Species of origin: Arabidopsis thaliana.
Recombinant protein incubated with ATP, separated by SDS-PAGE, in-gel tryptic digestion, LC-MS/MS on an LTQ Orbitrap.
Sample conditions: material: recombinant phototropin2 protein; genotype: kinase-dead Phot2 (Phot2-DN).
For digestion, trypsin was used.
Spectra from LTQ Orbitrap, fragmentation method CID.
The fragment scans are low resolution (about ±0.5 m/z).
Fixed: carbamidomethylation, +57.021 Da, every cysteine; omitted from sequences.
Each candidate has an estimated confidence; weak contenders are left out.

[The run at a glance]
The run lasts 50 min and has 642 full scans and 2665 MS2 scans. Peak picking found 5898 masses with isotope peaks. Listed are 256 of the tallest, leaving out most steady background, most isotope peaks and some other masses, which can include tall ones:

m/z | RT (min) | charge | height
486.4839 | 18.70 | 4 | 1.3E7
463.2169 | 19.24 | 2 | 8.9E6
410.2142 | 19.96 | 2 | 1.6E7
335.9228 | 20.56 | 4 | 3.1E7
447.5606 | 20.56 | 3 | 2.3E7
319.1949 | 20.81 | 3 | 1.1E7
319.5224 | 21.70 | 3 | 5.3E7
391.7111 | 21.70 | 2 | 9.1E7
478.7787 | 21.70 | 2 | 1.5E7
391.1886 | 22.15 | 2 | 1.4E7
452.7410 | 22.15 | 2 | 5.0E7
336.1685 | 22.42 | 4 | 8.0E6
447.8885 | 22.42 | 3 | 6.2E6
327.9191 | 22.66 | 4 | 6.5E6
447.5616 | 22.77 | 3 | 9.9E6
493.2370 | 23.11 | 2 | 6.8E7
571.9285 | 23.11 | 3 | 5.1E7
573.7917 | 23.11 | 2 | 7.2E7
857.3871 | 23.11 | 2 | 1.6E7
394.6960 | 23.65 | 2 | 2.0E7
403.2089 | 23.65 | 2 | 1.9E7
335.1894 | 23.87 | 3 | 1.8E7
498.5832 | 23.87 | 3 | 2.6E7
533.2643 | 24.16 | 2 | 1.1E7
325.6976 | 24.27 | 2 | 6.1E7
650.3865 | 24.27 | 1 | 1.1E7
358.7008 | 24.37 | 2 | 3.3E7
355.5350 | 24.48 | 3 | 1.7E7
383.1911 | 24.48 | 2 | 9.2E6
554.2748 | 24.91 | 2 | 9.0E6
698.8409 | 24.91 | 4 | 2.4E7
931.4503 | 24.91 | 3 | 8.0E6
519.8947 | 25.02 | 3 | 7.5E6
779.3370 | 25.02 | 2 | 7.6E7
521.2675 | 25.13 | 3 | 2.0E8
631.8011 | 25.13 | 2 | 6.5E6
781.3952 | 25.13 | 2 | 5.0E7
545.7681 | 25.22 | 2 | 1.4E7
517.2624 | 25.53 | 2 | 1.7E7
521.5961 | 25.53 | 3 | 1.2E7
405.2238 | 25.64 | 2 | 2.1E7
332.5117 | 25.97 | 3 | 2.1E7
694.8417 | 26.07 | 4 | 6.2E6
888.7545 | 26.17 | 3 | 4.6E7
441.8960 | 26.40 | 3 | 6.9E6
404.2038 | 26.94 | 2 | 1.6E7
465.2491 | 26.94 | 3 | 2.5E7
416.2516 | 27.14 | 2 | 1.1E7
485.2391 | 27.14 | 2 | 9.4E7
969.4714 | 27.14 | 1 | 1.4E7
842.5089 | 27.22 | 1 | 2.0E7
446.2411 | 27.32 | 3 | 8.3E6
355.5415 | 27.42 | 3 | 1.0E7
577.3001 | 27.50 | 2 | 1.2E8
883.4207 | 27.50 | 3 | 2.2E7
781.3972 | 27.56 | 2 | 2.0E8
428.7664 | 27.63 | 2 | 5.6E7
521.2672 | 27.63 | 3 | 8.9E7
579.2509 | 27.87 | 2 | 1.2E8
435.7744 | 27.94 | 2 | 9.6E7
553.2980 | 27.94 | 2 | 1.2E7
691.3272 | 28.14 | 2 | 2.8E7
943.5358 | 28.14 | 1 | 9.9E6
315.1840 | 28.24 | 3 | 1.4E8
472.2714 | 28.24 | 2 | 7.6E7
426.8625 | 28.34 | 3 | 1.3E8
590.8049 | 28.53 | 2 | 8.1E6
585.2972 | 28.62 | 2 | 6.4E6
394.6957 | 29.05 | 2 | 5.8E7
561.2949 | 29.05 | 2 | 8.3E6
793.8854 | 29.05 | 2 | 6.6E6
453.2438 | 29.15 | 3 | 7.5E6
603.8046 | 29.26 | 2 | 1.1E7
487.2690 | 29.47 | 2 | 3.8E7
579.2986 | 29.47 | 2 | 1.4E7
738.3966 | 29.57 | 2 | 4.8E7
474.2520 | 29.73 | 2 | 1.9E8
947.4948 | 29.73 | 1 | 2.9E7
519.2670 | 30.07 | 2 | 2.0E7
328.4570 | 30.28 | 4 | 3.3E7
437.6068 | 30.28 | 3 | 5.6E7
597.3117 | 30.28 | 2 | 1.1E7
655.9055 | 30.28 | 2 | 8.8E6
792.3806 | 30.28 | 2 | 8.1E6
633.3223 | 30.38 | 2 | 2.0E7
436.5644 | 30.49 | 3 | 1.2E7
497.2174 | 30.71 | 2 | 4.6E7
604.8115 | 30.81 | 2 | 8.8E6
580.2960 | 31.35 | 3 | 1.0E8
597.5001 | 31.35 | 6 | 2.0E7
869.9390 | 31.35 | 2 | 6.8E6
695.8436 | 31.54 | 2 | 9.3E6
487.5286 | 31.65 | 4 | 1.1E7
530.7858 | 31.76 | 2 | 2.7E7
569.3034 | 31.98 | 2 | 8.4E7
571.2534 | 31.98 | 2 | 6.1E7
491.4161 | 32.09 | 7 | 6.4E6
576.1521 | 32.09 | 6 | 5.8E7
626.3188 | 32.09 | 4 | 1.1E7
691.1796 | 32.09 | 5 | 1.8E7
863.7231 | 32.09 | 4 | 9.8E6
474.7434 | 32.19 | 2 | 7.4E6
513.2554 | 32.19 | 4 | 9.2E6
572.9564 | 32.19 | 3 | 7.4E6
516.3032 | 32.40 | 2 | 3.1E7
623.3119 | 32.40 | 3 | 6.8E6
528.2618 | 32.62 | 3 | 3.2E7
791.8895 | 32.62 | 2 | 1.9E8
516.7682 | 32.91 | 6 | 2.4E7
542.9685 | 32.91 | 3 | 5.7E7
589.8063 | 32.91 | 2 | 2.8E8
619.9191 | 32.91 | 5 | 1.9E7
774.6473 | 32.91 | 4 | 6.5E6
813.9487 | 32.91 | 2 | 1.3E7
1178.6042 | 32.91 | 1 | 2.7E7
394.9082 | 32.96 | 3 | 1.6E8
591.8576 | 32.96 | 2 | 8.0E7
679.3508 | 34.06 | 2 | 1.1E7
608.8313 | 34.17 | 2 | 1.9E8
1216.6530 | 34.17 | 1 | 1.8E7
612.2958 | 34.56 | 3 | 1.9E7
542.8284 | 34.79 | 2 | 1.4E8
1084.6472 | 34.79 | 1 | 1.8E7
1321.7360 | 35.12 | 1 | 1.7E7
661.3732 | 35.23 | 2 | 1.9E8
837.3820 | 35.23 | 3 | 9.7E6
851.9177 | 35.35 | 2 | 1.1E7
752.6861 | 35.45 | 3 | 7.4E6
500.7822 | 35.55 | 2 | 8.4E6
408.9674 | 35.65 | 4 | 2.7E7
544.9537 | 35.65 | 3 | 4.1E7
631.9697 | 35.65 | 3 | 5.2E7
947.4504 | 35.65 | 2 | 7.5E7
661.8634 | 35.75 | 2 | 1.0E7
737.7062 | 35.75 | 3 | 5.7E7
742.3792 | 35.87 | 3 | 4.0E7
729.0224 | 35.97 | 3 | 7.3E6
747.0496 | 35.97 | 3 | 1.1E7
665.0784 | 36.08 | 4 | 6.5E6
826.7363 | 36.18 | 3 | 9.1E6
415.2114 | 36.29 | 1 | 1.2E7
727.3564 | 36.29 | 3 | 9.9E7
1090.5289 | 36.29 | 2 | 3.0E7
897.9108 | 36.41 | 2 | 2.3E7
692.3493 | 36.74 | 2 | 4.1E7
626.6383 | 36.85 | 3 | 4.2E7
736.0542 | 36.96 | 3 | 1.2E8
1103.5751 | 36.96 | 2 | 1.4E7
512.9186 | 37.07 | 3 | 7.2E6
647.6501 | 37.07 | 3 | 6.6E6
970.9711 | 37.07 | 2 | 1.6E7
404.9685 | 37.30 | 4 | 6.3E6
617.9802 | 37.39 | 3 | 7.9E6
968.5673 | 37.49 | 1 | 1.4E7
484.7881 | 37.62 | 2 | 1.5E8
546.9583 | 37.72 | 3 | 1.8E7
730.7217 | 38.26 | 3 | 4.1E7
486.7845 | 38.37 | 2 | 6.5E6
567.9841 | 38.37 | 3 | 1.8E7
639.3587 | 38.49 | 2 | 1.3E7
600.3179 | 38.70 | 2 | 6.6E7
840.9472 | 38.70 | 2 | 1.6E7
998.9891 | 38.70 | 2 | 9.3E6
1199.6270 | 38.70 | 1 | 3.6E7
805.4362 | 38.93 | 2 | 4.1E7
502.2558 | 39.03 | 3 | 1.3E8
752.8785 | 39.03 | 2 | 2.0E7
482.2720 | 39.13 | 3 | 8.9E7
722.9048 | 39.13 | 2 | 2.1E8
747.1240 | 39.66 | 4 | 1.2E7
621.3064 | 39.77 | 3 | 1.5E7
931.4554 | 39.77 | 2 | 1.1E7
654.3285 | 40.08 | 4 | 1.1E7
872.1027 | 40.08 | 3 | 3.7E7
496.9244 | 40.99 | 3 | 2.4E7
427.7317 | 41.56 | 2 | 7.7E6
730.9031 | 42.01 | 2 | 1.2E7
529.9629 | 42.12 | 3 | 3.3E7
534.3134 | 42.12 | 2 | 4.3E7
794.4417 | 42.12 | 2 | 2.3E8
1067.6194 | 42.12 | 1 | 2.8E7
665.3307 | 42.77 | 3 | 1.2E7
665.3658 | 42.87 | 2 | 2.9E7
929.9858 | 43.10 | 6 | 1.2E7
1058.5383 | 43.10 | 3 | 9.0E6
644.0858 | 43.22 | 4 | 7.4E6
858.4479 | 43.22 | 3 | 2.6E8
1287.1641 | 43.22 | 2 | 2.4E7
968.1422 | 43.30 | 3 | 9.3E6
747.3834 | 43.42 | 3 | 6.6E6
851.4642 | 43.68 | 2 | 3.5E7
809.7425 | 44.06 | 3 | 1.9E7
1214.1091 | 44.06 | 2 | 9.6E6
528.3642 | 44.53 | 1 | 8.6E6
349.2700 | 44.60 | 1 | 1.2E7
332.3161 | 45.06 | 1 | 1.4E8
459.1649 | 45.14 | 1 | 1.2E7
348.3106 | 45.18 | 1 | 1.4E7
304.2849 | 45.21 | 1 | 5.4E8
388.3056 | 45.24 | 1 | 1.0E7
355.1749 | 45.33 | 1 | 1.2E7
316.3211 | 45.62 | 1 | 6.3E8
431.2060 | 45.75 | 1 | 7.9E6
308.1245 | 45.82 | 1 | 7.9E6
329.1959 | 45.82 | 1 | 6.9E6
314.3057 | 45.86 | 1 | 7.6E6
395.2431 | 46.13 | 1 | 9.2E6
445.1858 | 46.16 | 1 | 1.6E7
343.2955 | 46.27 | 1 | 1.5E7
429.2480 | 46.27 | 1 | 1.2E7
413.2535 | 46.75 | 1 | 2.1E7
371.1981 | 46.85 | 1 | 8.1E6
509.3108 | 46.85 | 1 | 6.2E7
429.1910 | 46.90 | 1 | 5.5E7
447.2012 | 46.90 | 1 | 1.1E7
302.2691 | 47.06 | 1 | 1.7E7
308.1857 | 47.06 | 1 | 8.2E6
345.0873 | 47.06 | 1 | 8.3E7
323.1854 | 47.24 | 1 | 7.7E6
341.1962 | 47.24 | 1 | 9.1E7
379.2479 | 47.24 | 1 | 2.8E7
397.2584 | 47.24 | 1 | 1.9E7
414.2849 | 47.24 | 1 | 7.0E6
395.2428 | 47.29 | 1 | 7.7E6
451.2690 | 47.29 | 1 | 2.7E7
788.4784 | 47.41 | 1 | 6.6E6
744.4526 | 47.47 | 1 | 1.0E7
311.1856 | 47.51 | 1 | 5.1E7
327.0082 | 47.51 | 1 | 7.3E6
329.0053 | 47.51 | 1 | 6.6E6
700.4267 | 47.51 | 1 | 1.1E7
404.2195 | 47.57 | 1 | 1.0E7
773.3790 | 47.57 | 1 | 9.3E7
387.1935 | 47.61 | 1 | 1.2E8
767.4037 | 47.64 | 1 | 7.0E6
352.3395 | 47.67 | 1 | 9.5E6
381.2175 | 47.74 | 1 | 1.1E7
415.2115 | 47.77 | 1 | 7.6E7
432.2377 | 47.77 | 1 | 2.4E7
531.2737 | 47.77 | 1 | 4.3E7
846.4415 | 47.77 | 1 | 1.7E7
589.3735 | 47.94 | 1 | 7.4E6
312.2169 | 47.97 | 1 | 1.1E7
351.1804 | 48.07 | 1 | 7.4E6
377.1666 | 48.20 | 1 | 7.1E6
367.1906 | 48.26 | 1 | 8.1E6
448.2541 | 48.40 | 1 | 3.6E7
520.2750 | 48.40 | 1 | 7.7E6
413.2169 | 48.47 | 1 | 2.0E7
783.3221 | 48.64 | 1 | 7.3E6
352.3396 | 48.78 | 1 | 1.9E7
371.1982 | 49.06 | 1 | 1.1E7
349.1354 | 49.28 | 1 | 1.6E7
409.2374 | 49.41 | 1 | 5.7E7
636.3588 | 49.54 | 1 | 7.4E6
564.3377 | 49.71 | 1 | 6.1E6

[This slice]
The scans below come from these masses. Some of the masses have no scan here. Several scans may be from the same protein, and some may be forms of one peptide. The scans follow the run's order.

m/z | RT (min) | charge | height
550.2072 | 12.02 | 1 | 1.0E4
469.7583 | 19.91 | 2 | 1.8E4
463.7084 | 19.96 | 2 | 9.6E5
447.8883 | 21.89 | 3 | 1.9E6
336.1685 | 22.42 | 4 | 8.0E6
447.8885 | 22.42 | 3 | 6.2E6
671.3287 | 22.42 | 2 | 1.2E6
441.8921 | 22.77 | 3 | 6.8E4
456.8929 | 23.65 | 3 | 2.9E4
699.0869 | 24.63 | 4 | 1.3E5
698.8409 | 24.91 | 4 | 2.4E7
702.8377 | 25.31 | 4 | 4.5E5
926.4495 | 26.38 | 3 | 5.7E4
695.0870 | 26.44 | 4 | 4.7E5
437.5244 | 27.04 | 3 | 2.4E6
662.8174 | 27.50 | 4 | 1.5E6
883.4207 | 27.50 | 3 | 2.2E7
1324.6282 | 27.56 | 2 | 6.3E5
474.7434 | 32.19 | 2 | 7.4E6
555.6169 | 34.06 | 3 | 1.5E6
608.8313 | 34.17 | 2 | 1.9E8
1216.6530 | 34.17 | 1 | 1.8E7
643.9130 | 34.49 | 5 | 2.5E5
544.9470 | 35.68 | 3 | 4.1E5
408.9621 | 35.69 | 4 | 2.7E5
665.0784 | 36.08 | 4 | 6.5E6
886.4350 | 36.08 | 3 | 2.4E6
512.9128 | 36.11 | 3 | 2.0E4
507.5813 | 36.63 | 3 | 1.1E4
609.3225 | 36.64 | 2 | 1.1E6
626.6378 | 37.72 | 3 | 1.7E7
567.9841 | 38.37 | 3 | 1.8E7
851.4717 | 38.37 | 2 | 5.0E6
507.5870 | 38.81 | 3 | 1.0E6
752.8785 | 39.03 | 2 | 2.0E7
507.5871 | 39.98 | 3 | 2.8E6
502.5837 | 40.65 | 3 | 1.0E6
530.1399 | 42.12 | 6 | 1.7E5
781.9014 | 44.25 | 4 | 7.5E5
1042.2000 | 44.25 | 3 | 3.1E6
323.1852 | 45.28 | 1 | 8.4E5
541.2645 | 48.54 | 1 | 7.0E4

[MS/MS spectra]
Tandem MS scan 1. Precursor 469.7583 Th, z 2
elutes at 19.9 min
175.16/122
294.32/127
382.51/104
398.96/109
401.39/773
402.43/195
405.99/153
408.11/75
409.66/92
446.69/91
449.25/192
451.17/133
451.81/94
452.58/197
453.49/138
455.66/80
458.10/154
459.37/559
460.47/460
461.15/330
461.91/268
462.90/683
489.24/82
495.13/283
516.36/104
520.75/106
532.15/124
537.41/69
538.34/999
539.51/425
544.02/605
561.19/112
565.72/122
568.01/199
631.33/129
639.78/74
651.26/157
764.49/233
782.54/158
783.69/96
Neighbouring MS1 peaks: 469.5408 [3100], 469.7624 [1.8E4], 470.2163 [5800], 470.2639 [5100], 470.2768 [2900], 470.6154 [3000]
Assigned peaks: 175.16 (y1), 294.32 (b2), 401.39 (y3), 402.43 (y3 13C), 461.15 (parent-H2O++), 516.36 (y4), 538.34 (b4), 539.51 (b4 13C), 764.49 (b6), 782.54 (y6), 783.69 (y6 13C)
Ranked matches:
1. RHEDLLR	0.99
Source protein: Phototropin-2 (PHOT2, P93025)

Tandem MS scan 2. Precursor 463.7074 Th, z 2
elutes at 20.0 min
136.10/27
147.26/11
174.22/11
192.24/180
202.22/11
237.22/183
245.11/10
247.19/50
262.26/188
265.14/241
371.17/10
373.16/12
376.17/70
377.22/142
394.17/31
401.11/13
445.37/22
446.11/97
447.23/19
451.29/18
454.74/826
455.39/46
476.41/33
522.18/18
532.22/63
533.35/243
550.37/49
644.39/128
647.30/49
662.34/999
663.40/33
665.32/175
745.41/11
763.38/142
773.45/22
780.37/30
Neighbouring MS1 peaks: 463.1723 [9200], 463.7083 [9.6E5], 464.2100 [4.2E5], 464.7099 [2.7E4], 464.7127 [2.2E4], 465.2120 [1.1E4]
Assigned peaks: 237.22 (a2), 247.19 (b2-H2O), 262.26 (y2), 265.14 (b2), 376.17 (b3-H2O), 377.22 (y3), 394.17 (b3), 454.74 (parent-H2O++), 476.41 (y4), 532.22 (b5-H2O), 533.35 (y5), 550.37 (b5), 644.39 (y6-H2O), 647.30 (b6-H2O), 662.34 (y6), 663.40 (y6 13C), 665.32 (b6), 745.41 (y7-H2O), 763.38 (y7), 780.37 (b7)
Ranked matches:
1. YTEGVN(+0.98)DK	0.99
Source protein: Phototropin-2 (PHOT2, P93025)

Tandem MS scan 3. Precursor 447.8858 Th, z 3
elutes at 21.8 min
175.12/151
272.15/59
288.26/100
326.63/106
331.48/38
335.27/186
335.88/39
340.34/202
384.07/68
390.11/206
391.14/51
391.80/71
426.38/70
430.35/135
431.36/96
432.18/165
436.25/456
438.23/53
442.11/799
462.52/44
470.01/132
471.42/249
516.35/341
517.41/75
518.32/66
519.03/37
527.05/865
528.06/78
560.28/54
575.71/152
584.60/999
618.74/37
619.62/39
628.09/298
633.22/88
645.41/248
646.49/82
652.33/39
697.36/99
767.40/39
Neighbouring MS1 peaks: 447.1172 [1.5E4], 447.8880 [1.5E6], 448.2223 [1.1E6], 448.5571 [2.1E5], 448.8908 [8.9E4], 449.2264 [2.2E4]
Assigned peaks: 175.12 (y1 or b2), 288.26 (y2), 340.34 (b6-H2O++), 390.11 (y9+++ or b10+++), 391.80 (y6++), 442.11 (parent-H2O+++), 470.01 (y7++), 471.42 (b8++), 516.35 (y4), 517.41 (y4 13C), 527.05 (y8++), 560.28 (b5), 584.60 (y9++ or b10++), 628.09 (y10++), 645.41 (y5), 646.49 (y5 13C), 697.36 (b6)
Ranked matches:
1. SSN(+0.98)NRHEDLLR	0.50
2. SSNN(+0.98)RHEDLLR	0.45
The peaks do not settle the modification site.
Source protein: Phototropin-2 (PHOT2, P93025)

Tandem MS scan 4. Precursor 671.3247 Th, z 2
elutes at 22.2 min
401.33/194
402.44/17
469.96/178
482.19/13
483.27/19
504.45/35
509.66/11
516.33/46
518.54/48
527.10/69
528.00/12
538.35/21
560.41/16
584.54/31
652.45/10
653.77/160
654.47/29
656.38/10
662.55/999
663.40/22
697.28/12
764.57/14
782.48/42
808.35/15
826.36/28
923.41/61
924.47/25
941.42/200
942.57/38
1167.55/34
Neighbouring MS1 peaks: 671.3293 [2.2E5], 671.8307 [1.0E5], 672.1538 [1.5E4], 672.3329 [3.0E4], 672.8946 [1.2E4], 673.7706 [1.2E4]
Against scan 1, this peptide measures about 403.13 Da heavier. The peaks in common include that scan's y3, y4 and y6. Shifted by that mass: that scan's b2 to 697.28 (b6 here), b4 to 941.42 (b8 here).
Assigned peaks: 401.33 (y3), 402.44 (y3 13C), 469.96 (y7++), 516.33 (y4), 662.55 (parent-H2O++), 697.28 (b6), 782.48 (y6), 808.35 (b7-H2O), 826.36 (b7), 923.41 (b8-H2O), 941.42 (b8), 942.57 (b8 13C)
Ranked matches:
1. SSNN(+0.98)RHEDLLR	0.75
2. SSN(+0.98)NRHEDLLR	0.25
The peaks do not settle the modification site.
Source protein: Phototropin-2 (PHOT2, P93025)

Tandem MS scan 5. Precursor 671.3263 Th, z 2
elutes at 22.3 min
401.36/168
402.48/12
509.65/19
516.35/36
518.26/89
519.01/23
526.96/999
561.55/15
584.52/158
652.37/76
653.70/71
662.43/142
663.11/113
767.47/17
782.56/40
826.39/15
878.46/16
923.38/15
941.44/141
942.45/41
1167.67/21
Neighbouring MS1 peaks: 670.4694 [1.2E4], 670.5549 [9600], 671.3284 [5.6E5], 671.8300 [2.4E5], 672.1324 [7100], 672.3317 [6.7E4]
Compared with scan 1, the neutral mass is about 403.14 Da heavier. Shared peaks include that scan's y3, y4 and y6. Moved by the same mass: that scan's b4 to 941.44 (b8 here).
Assigned peaks: 401.36 (y3), 402.48 (y3 13C), 516.35 (y4), 526.96 (y8++), 584.52 (y9++ or b10++), 662.43 (parent-H2O++), 663.11 (parent-NH3++), 782.56 (y6), 826.39 (b7), 923.38 (b8-H2O), 941.44 (b8), 942.45 (b8 13C)
Ranked matches:
1. SSN(+0.98)NRHEDLLR	0.90
2. SSNN(+0.98)RHEDLLR	0.05
The peaks do not settle the modification site.
Source protein: Phototropin-2 (PHOT2, P93025)

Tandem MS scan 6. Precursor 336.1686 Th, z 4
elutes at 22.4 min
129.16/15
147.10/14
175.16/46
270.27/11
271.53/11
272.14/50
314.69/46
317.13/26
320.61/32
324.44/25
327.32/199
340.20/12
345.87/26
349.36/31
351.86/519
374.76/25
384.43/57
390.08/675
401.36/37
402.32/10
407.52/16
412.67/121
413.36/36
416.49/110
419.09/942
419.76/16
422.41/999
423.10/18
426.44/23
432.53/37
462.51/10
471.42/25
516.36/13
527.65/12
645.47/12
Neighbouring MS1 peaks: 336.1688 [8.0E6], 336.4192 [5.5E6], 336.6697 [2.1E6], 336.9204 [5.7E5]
Assigned peaks: 349.36 (b6++), 351.86 (y8+++), 390.08 (y9+++ or b10+++), 401.36 (y3), 402.32 (y3 13C), 419.09 (y10+++), 471.42 (b8++)
Ranked matches:
1. SSN(+0.98)NRHEDLLR	0.60
2. SSNN(+0.98)RHEDLLR	0.30
The peaks do not settle the modification site.
Source protein: Phototropin-2 (PHOT2, P93025)

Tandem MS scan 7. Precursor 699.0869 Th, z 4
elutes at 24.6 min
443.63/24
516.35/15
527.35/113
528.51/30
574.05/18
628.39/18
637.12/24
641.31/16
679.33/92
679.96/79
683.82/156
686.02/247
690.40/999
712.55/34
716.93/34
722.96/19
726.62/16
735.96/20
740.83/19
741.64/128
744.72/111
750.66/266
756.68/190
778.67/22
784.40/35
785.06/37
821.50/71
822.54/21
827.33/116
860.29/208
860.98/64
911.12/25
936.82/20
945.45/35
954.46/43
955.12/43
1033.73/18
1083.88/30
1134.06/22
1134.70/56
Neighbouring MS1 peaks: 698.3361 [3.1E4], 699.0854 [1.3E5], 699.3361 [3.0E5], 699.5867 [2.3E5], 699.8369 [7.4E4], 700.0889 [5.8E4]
Assigned peaks: 527.35 (y5), 528.51 (y5 13C), 741.64 (y21+++), 756.68 (b21+++), 860.29 (y24+++), 911.12 (y17++), 954.46 (y18++), 1134.06 (b21++)
Ranked matches:
1. KSQVQESVSN(+0.98)DTM(+15.99)VKPDSSTTPTPGR	0.35
2. KSQVQESVSN(+0.98)DTMVKP(+15.99)DSSTTPTPGR	0.05
The peaks do not settle the modification site.
Source protein: Phototropin-2 (PHOT2, P93025), if the peptide is right

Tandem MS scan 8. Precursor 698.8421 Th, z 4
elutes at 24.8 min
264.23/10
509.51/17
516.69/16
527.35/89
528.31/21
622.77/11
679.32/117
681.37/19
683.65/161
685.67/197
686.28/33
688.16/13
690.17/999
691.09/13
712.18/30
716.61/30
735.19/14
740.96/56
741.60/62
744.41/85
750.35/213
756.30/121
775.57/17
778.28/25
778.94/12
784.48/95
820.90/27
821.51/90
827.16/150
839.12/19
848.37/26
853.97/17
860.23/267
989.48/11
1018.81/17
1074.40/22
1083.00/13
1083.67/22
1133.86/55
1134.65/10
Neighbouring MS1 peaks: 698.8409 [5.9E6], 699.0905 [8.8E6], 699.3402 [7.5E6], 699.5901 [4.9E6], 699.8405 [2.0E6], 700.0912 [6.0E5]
Assigned peaks: no ion series assigned
Ranked matches: no confident match

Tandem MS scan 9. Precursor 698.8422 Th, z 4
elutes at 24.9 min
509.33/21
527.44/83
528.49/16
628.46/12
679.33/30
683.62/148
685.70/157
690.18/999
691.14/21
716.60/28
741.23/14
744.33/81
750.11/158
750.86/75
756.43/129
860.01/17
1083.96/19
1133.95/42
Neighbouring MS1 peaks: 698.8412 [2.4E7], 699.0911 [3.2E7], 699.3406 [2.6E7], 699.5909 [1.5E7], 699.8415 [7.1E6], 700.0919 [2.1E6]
Assigned peaks: 509.33 (y5-H2O), 527.44 (y5), 528.49 (y5 13C), 750.11 (b21-H2O+++), 756.43 (b21+++), 1133.95 (b21++)
Ranked matches:
1. KSQVQESVSNDTM(+15.99)VKPDSSTTPTPGR	0.30
Source protein: Phototropin-2 (PHOT2, P93025), if the peptide is right

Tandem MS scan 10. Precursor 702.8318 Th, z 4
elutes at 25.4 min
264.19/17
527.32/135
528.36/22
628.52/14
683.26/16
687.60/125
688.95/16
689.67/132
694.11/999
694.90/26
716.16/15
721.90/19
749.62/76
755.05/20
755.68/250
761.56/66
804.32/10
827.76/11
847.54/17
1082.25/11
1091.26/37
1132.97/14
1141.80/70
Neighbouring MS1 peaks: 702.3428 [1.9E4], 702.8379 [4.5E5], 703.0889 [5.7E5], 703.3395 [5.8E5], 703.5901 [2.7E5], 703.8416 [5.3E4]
Assigned peaks: 527.32 (y5), 528.36 (y5 13C), 694.11 (b19+++), 755.68 (b21-H2O+++ or b21-NH3+++), 761.56 (b21+++), 1091.26 (b20++), 1141.80 (b21++)
Ranked matches:
1. KSQVQESVSNDTM(+31.99)VKPDSSTTPTPGR	0.35
Source protein: Phototropin-2 (PHOT2, P93025), if the peptide is right

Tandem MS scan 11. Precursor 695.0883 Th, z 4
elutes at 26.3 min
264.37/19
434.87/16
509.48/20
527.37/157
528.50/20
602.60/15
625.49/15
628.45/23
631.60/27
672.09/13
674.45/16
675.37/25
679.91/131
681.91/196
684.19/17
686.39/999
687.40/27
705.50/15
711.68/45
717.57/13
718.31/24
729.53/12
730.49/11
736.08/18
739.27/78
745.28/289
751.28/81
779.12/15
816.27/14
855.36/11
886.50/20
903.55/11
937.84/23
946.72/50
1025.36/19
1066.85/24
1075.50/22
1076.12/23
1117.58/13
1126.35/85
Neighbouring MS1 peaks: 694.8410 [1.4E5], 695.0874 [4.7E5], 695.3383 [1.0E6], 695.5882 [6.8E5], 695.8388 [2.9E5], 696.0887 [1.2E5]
Assigned peaks: no ion series assigned
Ranked matches: no reliable match

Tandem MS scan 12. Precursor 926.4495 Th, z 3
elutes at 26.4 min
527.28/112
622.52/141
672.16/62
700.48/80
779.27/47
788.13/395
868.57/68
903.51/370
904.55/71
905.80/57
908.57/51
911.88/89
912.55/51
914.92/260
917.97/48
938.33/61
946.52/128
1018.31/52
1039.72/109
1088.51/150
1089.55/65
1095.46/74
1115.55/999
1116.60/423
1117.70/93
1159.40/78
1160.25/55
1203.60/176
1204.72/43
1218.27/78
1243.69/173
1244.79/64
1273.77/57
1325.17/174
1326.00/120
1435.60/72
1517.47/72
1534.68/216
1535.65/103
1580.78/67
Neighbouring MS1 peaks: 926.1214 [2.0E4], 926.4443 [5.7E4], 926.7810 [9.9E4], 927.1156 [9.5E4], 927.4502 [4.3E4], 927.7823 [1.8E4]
Assigned peaks: 527.28 (y5), 622.52 (y12++), 672.16 (y13++), 700.48 (b6), 788.13 (y15++), 903.51 (y9), 904.55 (y9 13C), 946.52 (y18++), 1039.72 (y20++), 1088.51 (b10), 1089.55 (b10 13C), 1115.55 (y11), 1116.60 (y11 13C), 1203.60 (b11), 1204.72 (b11 13C), 1243.69 (y12), 1244.79 (y12 13C), 1273.77 (b24++), 1325.17 (y25++), 1435.60 (b13), 1534.68 (b14), 1535.65 (b14 13C)
Ranked matches:
1. KSQVQESVSN(+0.98)DTMVKPDSSTTPTPGR	0.85
Source protein: Phototropin-2 (PHOT2, P93025)

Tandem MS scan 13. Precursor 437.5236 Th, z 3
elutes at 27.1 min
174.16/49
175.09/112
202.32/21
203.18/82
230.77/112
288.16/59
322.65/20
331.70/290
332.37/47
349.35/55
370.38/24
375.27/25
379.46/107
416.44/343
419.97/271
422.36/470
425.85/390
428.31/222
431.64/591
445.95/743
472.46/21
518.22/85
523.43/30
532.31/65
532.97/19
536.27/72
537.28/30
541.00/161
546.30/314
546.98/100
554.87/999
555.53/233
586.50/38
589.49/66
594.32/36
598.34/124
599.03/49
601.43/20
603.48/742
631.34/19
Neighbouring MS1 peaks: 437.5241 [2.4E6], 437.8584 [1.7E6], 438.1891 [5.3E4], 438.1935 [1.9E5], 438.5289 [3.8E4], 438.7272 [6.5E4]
Assigned peaks: 175.09 (y1 or a2), 203.18 (b2), 230.77 (y3++), 331.70 (y5++), 379.46 (y6-H2O++), 431.64 (parent-H2O+++), 445.95 (y7++), 518.22 (b4-H2O), 536.27 (b4), 537.28 (b4 13C), 554.87 (y8++), 598.34 (y9++)
Ranked matches:
1. DSW(+31.99)DLSDRER	0.90
Source protein: Phototropin-2 (PHOT2, P93025)

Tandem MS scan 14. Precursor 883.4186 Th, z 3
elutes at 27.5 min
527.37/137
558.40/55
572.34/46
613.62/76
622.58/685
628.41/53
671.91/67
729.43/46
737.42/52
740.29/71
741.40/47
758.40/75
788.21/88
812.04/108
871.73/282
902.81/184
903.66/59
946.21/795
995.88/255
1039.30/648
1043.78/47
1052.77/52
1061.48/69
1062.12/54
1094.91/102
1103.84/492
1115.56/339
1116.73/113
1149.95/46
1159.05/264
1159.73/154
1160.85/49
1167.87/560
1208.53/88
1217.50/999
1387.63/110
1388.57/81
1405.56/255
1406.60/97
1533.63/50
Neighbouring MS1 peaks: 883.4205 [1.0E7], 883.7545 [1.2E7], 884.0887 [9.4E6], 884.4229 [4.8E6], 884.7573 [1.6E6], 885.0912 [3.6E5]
Against scan 12, the neutral mass is about 129.09 Da lighter. Recurring here: scan 12's y5, y11, y12++, y13++, y15++, y18++ and y20++. Shifted by that mass: scan 12's b14 to 1405.56 (b13 here).
Assigned peaks: 527.37 (y5), 572.34 (b5), 622.58 (y12++), 628.41 (y6), 671.91 (y13++), 729.43 (y7), 737.42 (y14++), 740.29 (b7-H2O), 758.40 (b7), 788.21 (y15++), 812.04 (y23+++), 902.81 (y17++), 946.21 (y18++), 995.88 (y19++), 1039.30 (y20++), 1061.48 (b20++), 1094.91 (y21-H2O++ or y21-NH3++), 1103.84 (y21++), 1115.56 (y11), 1116.73 (y11 13C), 1167.87 (y22++), 1217.50 (y23++), 1387.63 (b13-H2O), 1388.57 (b13-H2O 13C), 1405.56 (b13), 1406.60 (b13 13C), 1533.63 (b14)
Ranked matches:
1. SQVQESVSNDTMVKPDSSTTPTPGR	0.99
Source protein: Phototropin-2 (PHOT2, P93025)

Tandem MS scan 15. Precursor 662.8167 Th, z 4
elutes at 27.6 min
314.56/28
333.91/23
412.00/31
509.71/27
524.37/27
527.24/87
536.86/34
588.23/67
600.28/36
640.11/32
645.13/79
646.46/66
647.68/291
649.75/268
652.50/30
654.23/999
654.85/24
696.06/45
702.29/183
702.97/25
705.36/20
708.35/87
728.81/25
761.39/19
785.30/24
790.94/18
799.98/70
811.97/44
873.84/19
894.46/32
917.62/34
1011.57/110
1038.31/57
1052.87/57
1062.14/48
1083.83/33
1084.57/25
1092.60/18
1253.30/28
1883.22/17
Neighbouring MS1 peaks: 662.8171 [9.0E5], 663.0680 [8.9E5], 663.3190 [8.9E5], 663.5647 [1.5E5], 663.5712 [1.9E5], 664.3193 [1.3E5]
Assigned peaks: 509.71 (y10++), 527.24 (y5), 588.23 (b11++), 654.23 (b12++), 811.97 (y23+++)
Ranked matches:
1. SQVQESVSNDTMVKPDSSTTPTPGR	0.60
Source protein: Phototropin-2 (PHOT2, P93025), if the peptide is right

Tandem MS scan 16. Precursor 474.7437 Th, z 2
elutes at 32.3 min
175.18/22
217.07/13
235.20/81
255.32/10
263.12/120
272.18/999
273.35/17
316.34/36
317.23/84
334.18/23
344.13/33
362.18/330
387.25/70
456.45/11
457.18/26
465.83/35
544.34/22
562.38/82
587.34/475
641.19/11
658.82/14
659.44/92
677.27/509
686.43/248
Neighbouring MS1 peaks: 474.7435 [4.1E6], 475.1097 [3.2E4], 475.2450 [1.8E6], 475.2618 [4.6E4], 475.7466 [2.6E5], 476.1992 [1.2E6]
Assigned peaks: 175.18 (y1), 235.20 (a2), 263.12 (b2), 272.18 (y2), 334.18 (a3), 344.13 (b3-H2O), 362.18 (b3), 387.25 (y3), 465.83 (parent-H2O++), 544.34 (b5-H2O), 562.38 (b5), 587.34 (y5), 659.44 (b6-H2O), 677.27 (b6), 686.43 (y6)
Ranked matches:
1. N(+0.98)FVISDPR	0.98
Source protein: Phototropin-2 (PHOT2, P93025)

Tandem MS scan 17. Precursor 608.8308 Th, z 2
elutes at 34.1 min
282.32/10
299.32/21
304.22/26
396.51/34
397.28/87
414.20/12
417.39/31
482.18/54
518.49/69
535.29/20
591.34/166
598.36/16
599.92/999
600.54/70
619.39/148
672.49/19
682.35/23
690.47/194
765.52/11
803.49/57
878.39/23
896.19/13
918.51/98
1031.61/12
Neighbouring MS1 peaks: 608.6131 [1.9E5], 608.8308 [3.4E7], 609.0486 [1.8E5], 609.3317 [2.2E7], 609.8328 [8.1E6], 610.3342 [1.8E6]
Assigned peaks: 299.32 (b3), 304.22 (y2), 397.28 (b4-NH3), 414.20 (b4), 417.39 (y3), 518.49 (y4), 598.36 (b6), 599.92 (parent-H2O++), 619.39 (y5), 682.35 (b7-NH3), 690.47 (y6), 803.49 (y7), 918.51 (y8)
Ranked matches:
1. QGIDLATTLER	0.99
Source protein: Phototropin-2 (PHOT2, P93025)

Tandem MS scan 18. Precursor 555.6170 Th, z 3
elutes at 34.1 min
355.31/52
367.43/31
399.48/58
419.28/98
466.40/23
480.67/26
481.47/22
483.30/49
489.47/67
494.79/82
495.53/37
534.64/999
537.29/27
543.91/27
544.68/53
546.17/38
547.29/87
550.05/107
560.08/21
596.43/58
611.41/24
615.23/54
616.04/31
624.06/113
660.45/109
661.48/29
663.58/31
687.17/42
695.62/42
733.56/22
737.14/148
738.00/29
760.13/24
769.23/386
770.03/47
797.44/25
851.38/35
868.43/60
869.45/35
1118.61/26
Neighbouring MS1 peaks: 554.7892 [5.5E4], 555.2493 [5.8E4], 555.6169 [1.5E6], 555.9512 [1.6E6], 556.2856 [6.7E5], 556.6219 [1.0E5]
Assigned peaks: 399.48 (y6++), 419.28 (y3), 466.40 (a3), 547.29 (y4), 550.05 (parent-H2O+++), 560.08 (b8++), 624.06 (b9++), 660.45 (y5), 661.48 (y5 13C), 695.62 (y10++), 737.14 (b11-H2O++), 769.23 (y11++), 797.44 (y6), 868.43 (b6), 869.45 (b6 13C), 1118.61 (b8)
Ranked matches:
1. KFW(+31.99)NIFHLQPM(+15.99)R	0.40
2. KFW(+31.99)NLFHLQPM(+15.99)R	0.40
3. KFW(+31.99)NIFHLQP(+15.99)MR	0.05
Source protein: Phototropin-2 (PHOT2, P93025) (or a close relative)

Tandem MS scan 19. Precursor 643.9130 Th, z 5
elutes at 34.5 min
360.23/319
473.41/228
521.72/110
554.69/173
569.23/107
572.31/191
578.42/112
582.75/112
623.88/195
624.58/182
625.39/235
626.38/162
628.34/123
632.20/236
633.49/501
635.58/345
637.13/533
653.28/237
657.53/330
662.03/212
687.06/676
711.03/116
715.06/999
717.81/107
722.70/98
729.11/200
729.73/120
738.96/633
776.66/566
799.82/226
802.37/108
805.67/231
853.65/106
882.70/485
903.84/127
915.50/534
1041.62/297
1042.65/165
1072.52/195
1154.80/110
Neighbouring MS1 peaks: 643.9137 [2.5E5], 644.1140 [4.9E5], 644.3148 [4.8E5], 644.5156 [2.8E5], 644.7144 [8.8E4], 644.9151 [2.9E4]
Assigned peaks: 360.23 (y3), 473.41 (y4), 572.31 (y5), 662.03 (b11++), 738.96 (b18+++), 776.66 (b19+++), 802.37 (y7), 805.67 (b20+++), 915.50 (b23+++)
Ranked matches:
1. SSNNRHEDLLRM(+15.99)EPEELM(+15.99)LSTEVIGQR	0.30
2. SSNNRHEDLLRM(+15.99)EP(+15.99)EELMLSTEVIGQR	0.05
The peaks do not settle the modification site.
Source protein: Phototropin-2 (PHOT2, P93025), if the peptide is right

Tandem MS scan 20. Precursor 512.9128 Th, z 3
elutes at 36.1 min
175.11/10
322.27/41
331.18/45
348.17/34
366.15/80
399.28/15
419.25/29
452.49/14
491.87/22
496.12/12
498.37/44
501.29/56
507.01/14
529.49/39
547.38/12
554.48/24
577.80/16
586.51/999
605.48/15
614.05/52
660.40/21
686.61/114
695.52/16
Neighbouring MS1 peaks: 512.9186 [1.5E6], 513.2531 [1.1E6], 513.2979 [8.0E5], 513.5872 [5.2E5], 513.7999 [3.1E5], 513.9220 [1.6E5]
Assigned peaks: 175.11 (y1), 322.27 (y2), 348.17 (b2-H2O), 366.15 (b2), 419.25 (y3), 529.49 (y8++), 586.51 (y9++), 660.40 (y5), 686.61 (y10-H2O++)
Ranked matches:
1. FW(+31.99)NIFHLQPM(+15.99)R	0.40
2. FW(+31.99)NLFHLQPM(+15.99)R	0.40
3. FW(+31.99)NIFHLQP(+15.99)MR	0.05
Source protein: Phototropin-2 (PHOT2, P93025) (or a close relative)

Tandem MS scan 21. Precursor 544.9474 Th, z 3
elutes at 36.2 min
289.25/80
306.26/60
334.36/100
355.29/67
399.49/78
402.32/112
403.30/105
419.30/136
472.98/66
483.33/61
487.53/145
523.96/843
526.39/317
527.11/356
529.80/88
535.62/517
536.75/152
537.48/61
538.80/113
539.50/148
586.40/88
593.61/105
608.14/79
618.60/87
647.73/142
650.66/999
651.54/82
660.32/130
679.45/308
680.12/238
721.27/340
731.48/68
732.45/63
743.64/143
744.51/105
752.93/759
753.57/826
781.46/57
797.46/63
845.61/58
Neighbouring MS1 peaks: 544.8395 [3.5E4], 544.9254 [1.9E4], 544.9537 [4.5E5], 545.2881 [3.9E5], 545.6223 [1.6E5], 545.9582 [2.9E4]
Assigned peaks: 399.49 (y6++), 419.30 (y3), 472.98 (y7++), 487.53 (b7++), 586.40 (y9++), 608.14 (b9++), 660.32 (y5), 679.45 (y10++), 752.93 (y11++), 797.46 (y6)
Ranked matches:
1. KFWNIFHLQPM(+15.99)R	0.45
2. KFWNIFHLQP(+15.99)MR	0.20
3. KFWNLFHLQP(+15.99)MR	0.20
Source protein: Phototropin-2 (PHOT2, P93025) (or a close relative)

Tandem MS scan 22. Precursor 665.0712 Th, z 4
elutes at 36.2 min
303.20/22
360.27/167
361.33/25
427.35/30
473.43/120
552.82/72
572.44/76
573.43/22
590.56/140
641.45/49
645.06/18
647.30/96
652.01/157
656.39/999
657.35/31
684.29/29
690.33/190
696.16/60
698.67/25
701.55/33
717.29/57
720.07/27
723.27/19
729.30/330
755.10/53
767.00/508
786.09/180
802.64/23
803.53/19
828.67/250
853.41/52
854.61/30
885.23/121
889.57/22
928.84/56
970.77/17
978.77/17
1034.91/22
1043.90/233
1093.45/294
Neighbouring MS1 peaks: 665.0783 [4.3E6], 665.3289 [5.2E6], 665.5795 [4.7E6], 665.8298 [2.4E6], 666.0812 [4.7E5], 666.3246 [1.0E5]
Assigned peaks: 303.20 (y2), 360.27 (y3), 361.33 (y3 13C), 473.43 (y4), 572.44 (y5), 573.43 (y5 13C), 590.56 (b14+++ or b5-H2O), 698.67 (b11++), 701.55 (y6), 729.30 (b18+++), 755.10 (b12++), 767.00 (b19+++), 786.09 (b20+++), 802.64 (y7), 828.67 (b13++ or b21+++), 885.23 (b14++), 889.57 (y8), 928.84 (b15++), 1043.90 (b17++), 1093.45 (b18++)
Ranked matches:
1. HEDLLRM(+15.99)EPEELM(+15.99)LSTEVIGQR	0.95
Source protein: Phototropin-2 (PHOT2, P93025)

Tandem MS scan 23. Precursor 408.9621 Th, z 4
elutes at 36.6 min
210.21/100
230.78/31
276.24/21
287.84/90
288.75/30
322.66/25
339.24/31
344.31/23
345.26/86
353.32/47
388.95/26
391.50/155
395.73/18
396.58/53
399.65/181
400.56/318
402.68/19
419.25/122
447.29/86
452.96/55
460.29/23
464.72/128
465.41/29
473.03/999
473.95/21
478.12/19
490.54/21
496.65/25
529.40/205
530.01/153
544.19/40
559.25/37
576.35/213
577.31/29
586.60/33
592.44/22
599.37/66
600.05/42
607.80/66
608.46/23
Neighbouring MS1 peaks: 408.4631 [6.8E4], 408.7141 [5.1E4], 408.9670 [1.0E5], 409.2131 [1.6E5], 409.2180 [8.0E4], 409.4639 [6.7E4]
Assigned peaks: 210.21 (y3++), 276.24 (b2), 345.26 (b5++), 391.50 (y9+++), 399.65 (y6++ or b9-H2O+++), 419.25 (y3), 473.03 (y7++), 529.40 (y8++), 559.25 (b4-NH3), 576.35 (b4), 577.31 (b4 13C), 607.80 (b9++)
Ranked matches:
1. KFWNIFHLQPM(+15.99)R	0.55
2. KFWNIFHLQP(+15.99)MR	0.10
3. KFWNLFHLQP(+15.99)MR	0.10
Source protein: Phototropin-2 (PHOT2, P93025) (or a close relative), if the peptide is right

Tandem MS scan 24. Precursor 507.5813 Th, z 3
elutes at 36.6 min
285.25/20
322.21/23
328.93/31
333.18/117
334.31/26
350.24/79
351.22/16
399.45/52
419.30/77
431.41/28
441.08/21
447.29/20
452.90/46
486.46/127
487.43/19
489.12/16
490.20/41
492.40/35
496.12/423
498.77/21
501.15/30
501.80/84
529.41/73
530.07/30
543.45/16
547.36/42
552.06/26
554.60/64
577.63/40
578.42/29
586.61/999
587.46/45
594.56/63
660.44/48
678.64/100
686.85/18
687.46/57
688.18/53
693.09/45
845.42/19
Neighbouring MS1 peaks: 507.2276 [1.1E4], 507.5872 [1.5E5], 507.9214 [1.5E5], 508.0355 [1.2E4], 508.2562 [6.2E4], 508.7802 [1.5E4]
Assigned peaks: 333.18 (b2-NH3), 350.24 (b2), 351.22 (b2 13C), 399.45 (y6++), 419.30 (y3), 431.41 (b6++), 447.29 (b3-NH3), 501.80 (parent-H2O+++), 547.36 (y4), 586.61 (y9++), 660.44 (y5), 678.64 (y10-H2O++), 687.46 (y10++)
Ranked matches:
1. FW(+15.99)NIFHLQPM(+15.99)R	0.35
2. FW(+15.99)NLFHLQPM(+15.99)R	0.35
Mass alone cannot separate the I and L versions.
Source protein: Phototropin-2 (PHOT2, P93025) (or a close relative), if the peptide is right

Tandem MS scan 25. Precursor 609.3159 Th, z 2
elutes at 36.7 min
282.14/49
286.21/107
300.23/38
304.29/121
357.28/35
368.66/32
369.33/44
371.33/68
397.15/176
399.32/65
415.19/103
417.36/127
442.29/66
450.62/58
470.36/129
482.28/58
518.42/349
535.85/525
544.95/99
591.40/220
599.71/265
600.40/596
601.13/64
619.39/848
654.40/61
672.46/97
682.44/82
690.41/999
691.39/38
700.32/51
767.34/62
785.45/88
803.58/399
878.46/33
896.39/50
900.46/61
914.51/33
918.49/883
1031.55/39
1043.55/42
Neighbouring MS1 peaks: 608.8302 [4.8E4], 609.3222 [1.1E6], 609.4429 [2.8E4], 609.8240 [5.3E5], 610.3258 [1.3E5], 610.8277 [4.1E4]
Compared with scan 17, the neutral mass is about 0.97 Da heavier. The peaks in common include that scan's y2, y3, y4, y5, y6, y7 and y8.
Assigned peaks: 282.14 (b3-H2O), 286.21 (y2-H2O), 300.23 (b3), 304.29 (y2), 397.15 (b4-H2O), 399.32 (y3-H2O), 415.19 (b4), 417.36 (y3), 518.42 (y4), 544.95 (y10++), 600.40 (parent-H2O++), 619.39 (y5), 672.46 (y6-H2O or a7), 682.44 (b7-H2O), 690.41 (y6), 691.39 (y6 13C), 700.32 (b7), 785.45 (y7-H2O), 803.58 (y7), 900.46 (y8-H2O), 914.51 (b9), 918.49 (y8), 1031.55 (y9), 1043.55 (b10)
Ranked matches:
1. Q(+0.98)GIDLATTLER	0.99
Source protein: Phototropin-2 (PHOT2, P93025)

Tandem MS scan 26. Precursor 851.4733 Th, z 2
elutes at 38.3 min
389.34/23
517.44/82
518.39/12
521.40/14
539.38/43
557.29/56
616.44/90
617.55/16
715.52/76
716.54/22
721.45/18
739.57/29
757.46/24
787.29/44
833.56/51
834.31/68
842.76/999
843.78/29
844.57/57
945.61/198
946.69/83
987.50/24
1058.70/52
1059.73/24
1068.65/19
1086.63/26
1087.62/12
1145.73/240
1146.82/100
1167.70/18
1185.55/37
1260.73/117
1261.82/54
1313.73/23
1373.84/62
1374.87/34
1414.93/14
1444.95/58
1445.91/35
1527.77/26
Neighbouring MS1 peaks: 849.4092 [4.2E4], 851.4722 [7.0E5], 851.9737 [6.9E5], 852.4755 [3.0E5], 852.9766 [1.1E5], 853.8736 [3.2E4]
Assigned peaks: 389.34 (y3), 517.44 (y4), 518.39 (y4 13C), 539.38 (b5-H2O), 557.29 (b5), 616.44 (y5), 617.55 (y5 13C), 715.52 (y6), 716.54 (y6 13C), 739.57 (b7-H2O), 757.46 (b7), 787.29 (y14++), 842.76 (parent-H2O++), 844.57 (y7), 945.61 (y8), 946.69 (y8 13C), 987.50 (b9), 1058.70 (y9), 1059.73 (y9 13C), 1068.65 (b10-H2O), 1086.63 (b10), 1087.62 (b10 13C), 1145.73 (y10), 1146.82 (y10 13C), 1167.70 (b11-H2O), 1260.73 (y11), 1261.82 (y11 13C), 1313.73 (b12), 1373.84 (y12), 1374.87 (y12 13C), 1444.95 (y13), 1445.91 (y13 13C), 1527.77 (b14)
Ranked matches:
1. EKALDSITEVVQTIR	0.99
Source protein: Phototropin-2 (PHOT2, P93025)

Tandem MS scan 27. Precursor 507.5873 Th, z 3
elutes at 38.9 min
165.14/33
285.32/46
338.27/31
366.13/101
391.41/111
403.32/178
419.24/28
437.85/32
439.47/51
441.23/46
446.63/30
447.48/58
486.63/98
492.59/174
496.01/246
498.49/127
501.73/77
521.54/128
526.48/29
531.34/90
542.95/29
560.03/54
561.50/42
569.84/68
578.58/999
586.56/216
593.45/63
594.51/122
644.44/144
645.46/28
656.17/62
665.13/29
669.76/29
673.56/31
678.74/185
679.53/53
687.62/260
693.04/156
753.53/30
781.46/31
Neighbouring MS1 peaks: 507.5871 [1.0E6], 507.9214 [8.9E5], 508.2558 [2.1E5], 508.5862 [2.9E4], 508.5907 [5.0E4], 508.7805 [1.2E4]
Assigned peaks: 338.27 (a2), 366.13 (b2), 391.41 (y6++), 403.32 (y3), 439.47 (b6++), 496.01 (b7++), 521.54 (y8++), 531.34 (y4), 560.03 (b8++), 578.58 (y9++), 593.45 (b4), 644.44 (y5), 645.46 (y5 13C), 687.62 (y10++), 781.46 (y6)
Ranked matches:
1. FW(+31.99)NIFHLQPMR	0.45
2. FW(+31.99)NLFHLQPMR	0.45
Mass alone cannot separate the I and L versions.
Source protein: Phototropin-2 (PHOT2, P93025) (or a close relative)

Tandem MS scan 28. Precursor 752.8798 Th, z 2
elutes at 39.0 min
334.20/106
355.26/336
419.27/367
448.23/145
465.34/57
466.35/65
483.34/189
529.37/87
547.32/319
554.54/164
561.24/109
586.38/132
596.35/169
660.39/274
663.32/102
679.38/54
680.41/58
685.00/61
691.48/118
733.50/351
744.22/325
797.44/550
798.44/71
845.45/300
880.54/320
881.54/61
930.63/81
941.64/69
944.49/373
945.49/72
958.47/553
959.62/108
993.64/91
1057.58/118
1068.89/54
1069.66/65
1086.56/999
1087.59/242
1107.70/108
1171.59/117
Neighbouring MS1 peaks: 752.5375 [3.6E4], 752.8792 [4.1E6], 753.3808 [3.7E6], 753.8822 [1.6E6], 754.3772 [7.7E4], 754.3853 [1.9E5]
Assigned peaks: 334.20 (b2), 419.27 (y3), 448.23 (b3), 529.37 (y8++ or y4-H2O), 547.32 (y4), 561.24 (b4), 586.38 (y9++), 660.39 (y5), 679.38 (y10++), 680.41 (a5), 744.22 (parent-H2O++), 797.44 (y6), 798.44 (y6 13C), 845.45 (b6), 941.64 (b7-NH3), 944.49 (y7), 945.49 (y7 13C), 958.47 (b7), 959.62 (b7 13C), 1057.58 (y8), 1069.66 (b8-NH3), 1086.56 (b8), 1087.59 (b8 13C), 1171.59 (y9)
Ranked matches:
1. FWNLFHLQPM(+15.99)R	0.95
Source protein: Phototropin-2 (PHOT2, P93025) (or a close relative)

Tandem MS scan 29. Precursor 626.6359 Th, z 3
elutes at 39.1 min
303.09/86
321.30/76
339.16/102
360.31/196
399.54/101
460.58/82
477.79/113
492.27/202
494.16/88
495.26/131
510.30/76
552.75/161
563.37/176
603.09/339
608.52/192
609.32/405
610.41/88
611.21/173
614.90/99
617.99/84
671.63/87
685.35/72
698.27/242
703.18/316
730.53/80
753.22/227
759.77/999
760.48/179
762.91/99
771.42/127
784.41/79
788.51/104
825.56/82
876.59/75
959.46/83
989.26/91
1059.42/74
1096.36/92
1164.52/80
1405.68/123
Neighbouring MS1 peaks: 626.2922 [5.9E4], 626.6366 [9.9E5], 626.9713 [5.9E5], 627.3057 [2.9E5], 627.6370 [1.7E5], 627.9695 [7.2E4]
Assigned peaks: 303.09 (y2), 360.31 (y3), 495.26 (b8++), 703.18 (b12++), 759.77 (b13++), 784.41 (y7-H2O), 788.51 (b14++), 876.59 (b7), 989.26 (b8), 1405.68 (b12)
Ranked matches:
1. MEPEELM(+15.99)LSTEVIGQR	0.45
2. M(+15.99)EPEELMLSTEVIGQR	0.30
3. MEP(+15.99)EELMLSTEVIGQR	0.10
The peaks do not settle the modification site.
Source protein: Phototropin-2 (PHOT2, P93025)

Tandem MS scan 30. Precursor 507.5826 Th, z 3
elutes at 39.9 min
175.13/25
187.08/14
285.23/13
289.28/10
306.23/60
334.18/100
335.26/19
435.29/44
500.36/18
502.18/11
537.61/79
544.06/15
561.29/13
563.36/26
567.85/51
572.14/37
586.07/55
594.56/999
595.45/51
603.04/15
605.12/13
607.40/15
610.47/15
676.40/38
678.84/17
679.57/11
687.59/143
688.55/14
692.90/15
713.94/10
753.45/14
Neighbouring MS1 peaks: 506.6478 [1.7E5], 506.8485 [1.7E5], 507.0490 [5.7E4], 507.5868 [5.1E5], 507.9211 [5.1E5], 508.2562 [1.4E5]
Assigned peaks: 175.13 (y1), 306.23 (a2), 334.18 (b2), 435.29 (y3), 537.61 (y8++), 563.36 (y4), 594.56 (y9++), 676.40 (y5), 687.59 (y10++)
Ranked matches:
1. FWNIFHLQPM(+31.99)R	0.45
2. FWNLFHLQPM(+31.99)R	0.45
Mass alone cannot separate the I and L versions.
Source protein: Phototropin-2 (PHOT2, P93025) (or a close relative)

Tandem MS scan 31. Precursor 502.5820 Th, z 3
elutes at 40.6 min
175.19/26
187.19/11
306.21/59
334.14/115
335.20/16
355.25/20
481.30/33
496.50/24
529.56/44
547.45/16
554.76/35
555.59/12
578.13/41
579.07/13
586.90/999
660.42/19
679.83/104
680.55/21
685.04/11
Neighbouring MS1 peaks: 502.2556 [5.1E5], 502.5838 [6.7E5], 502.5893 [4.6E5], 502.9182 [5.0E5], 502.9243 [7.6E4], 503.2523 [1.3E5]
Assigned peaks: 175.19 (y1), 306.21 (a2), 334.14 (b2), 529.56 (y8++), 586.90 (y9++), 660.42 (y5), 679.83 (y10++)
Ranked matches:
1. FWN(+0.98)IFHLQPM(+15.99)R	0.40
2. FWN(+0.98)LFHLQPM(+15.99)R	0.40
3. FWN(+0.98)IFHLQP(+15.99)MR	0.15
Source protein: Phototropin-2 (PHOT2, P93025) (or a close relative)

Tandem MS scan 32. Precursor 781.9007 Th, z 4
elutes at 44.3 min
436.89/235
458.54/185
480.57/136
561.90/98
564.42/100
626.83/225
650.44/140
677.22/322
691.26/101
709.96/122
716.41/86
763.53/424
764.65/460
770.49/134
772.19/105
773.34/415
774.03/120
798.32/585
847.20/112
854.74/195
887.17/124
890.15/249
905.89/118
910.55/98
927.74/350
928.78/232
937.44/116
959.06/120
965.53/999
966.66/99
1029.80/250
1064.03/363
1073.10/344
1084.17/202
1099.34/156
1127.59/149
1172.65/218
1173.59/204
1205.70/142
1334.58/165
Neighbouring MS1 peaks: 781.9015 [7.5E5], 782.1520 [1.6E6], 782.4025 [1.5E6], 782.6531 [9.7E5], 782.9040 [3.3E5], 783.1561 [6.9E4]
Assigned peaks: 436.89 (y7++), 458.54 (y4), 480.57 (y8++), 561.90 (y9++), 650.44 (b6), 677.22 (y11++), 716.41 (y6), 763.53 (b7), 798.32 (y13++), 854.74 (y14++), 887.17 (b16++), 910.55 (b8), 937.44 (b17++), 1099.34 (y19-H2O++), 1172.65 (y20-H2O++)
Ranked matches:
1. LPDNPIIFASDSFLELTEYSREEILGR	0.90
Source protein: Phototropin-2 (PHOT2, P93025) (or a close relative)

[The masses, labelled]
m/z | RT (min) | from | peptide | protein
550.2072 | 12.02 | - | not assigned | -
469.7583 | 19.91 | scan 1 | RHEDLLR | PHOT2
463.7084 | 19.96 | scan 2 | YTEGVN(+0.98)DK | PHOT2
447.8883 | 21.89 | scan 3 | SSN(+0.98)NRHEDLLR (site uncertain) | PHOT2
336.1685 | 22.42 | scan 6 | SSN(+0.98)NRHEDLLR (site uncertain) | PHOT2
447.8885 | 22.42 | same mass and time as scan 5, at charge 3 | SSN(+0.98)NRHEDLLR (site uncertain) | PHOT2
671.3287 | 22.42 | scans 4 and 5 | SSN(+0.98)NRHEDLLR (site uncertain) | PHOT2
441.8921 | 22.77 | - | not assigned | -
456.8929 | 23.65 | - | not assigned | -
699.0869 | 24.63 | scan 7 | KSQVQESVSN(+0.98)DTM(+15.99)VKPDSSTTPTPGR (only a guess) | PHOT2, if the peptide is right
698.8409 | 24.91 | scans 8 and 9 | KSQVQESVSNDTM(+15.99)VKPDSSTTPTPGR (only a guess) | PHOT2, if the peptide is right
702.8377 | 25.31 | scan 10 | KSQVQESVSNDTM(+31.99)VKPDSSTTPTPGR (only a guess) | PHOT2, if the peptide is right
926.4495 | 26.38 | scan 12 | KSQVQESVSN(+0.98)DTMVKPDSSTTPTPGR | PHOT2
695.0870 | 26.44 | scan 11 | not assigned | -
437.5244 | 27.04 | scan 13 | DSW(+31.99)DLSDRER | PHOT2
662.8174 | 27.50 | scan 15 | SQVQESVSNDTMVKPDSSTTPTPGR (uncertain) | PHOT2, if the peptide is right
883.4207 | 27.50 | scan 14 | SQVQESVSNDTMVKPDSSTTPTPGR | PHOT2
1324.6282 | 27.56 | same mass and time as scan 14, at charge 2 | SQVQESVSNDTMVKPDSSTTPTPGR | PHOT2
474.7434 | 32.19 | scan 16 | N(+0.98)FVISDPR | PHOT2
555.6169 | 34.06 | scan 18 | KFW(+31.99)NIFHLQPM(+15.99)R (site uncertain) | PHOT2 (or a close relative)
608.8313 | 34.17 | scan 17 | QGIDLATTLER | PHOT2
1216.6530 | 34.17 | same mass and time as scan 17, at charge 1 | QGIDLATTLER | PHOT2
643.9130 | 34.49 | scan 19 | SSNNRHEDLLRM(+15.99)EPEELM(+15.99)LSTEVIGQR (only a guess) | PHOT2, if the peptide is right
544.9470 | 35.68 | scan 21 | KFWNIFHLQPM(+15.99)R (site uncertain) | PHOT2 (or a close relative)
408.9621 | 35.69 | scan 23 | KFWNIFHLQPM(+15.99)R (uncertain) | PHOT2 (or a close relative), if the peptide is right
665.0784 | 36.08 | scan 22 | HEDLLRM(+15.99)EPEELM(+15.99)LSTEVIGQR | PHOT2
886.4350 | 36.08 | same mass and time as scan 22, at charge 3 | HEDLLRM(+15.99)EPEELM(+15.99)LSTEVIGQR | PHOT2
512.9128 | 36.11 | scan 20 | FW(+31.99)NIFHLQPM(+15.99)R (site uncertain) | PHOT2 (or a close relative)
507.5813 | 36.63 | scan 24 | FW(+15.99)NIFHLQPM(+15.99)R (only a guess) | PHOT2 (or a close relative), if the peptide is right
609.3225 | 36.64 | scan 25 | Q(+0.98)GIDLATTLER | PHOT2
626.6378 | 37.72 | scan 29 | MEPEELM(+15.99)LSTEVIGQR (site uncertain) | PHOT2
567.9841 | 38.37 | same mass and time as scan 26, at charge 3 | EKALDSITEVVQTIR | PHOT2
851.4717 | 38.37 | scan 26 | EKALDSITEVVQTIR | PHOT2
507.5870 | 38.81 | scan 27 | FW(+31.99)NIFHLQPMR (I or L uncertain) | PHOT2 (or a close relative)
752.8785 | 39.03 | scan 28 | FWNLFHLQPM(+15.99)R | PHOT2 (or a close relative)
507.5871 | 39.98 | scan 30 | FWNIFHLQPM(+31.99)R (I or L uncertain) | PHOT2 (or a close relative)
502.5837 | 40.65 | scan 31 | FWN(+0.98)IFHLQPM(+15.99)R (site uncertain) | PHOT2 (or a close relative)
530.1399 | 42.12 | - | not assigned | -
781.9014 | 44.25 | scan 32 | LPDNPIIFASDSFLELTEYSREEILGR | PHOT2 (or a close relative)
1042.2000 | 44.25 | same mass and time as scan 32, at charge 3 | LPDNPIIFASDSFLELTEYSREEILGR | PHOT2 (or a close relative)
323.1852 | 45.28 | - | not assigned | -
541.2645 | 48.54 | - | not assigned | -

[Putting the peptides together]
- Scans 1, 2, 3, 4, 5, 6, 12, 13, 14, 16, 17, 18, 20, 21, 22, 25, 26, 27, 28, 29, 30, 31 and 32: 15 peptides of Phototropin-2 (PHOT2, P93025). These scans cover residues 239-246, 266-280, 283-308, 336-372, 376-386, 390-424 and 465-476 of its 915 residues. 4 of the peptides could also come from a close relative. Scans 7, 9, 10, 15, 19, 23 and 24 may belong here too.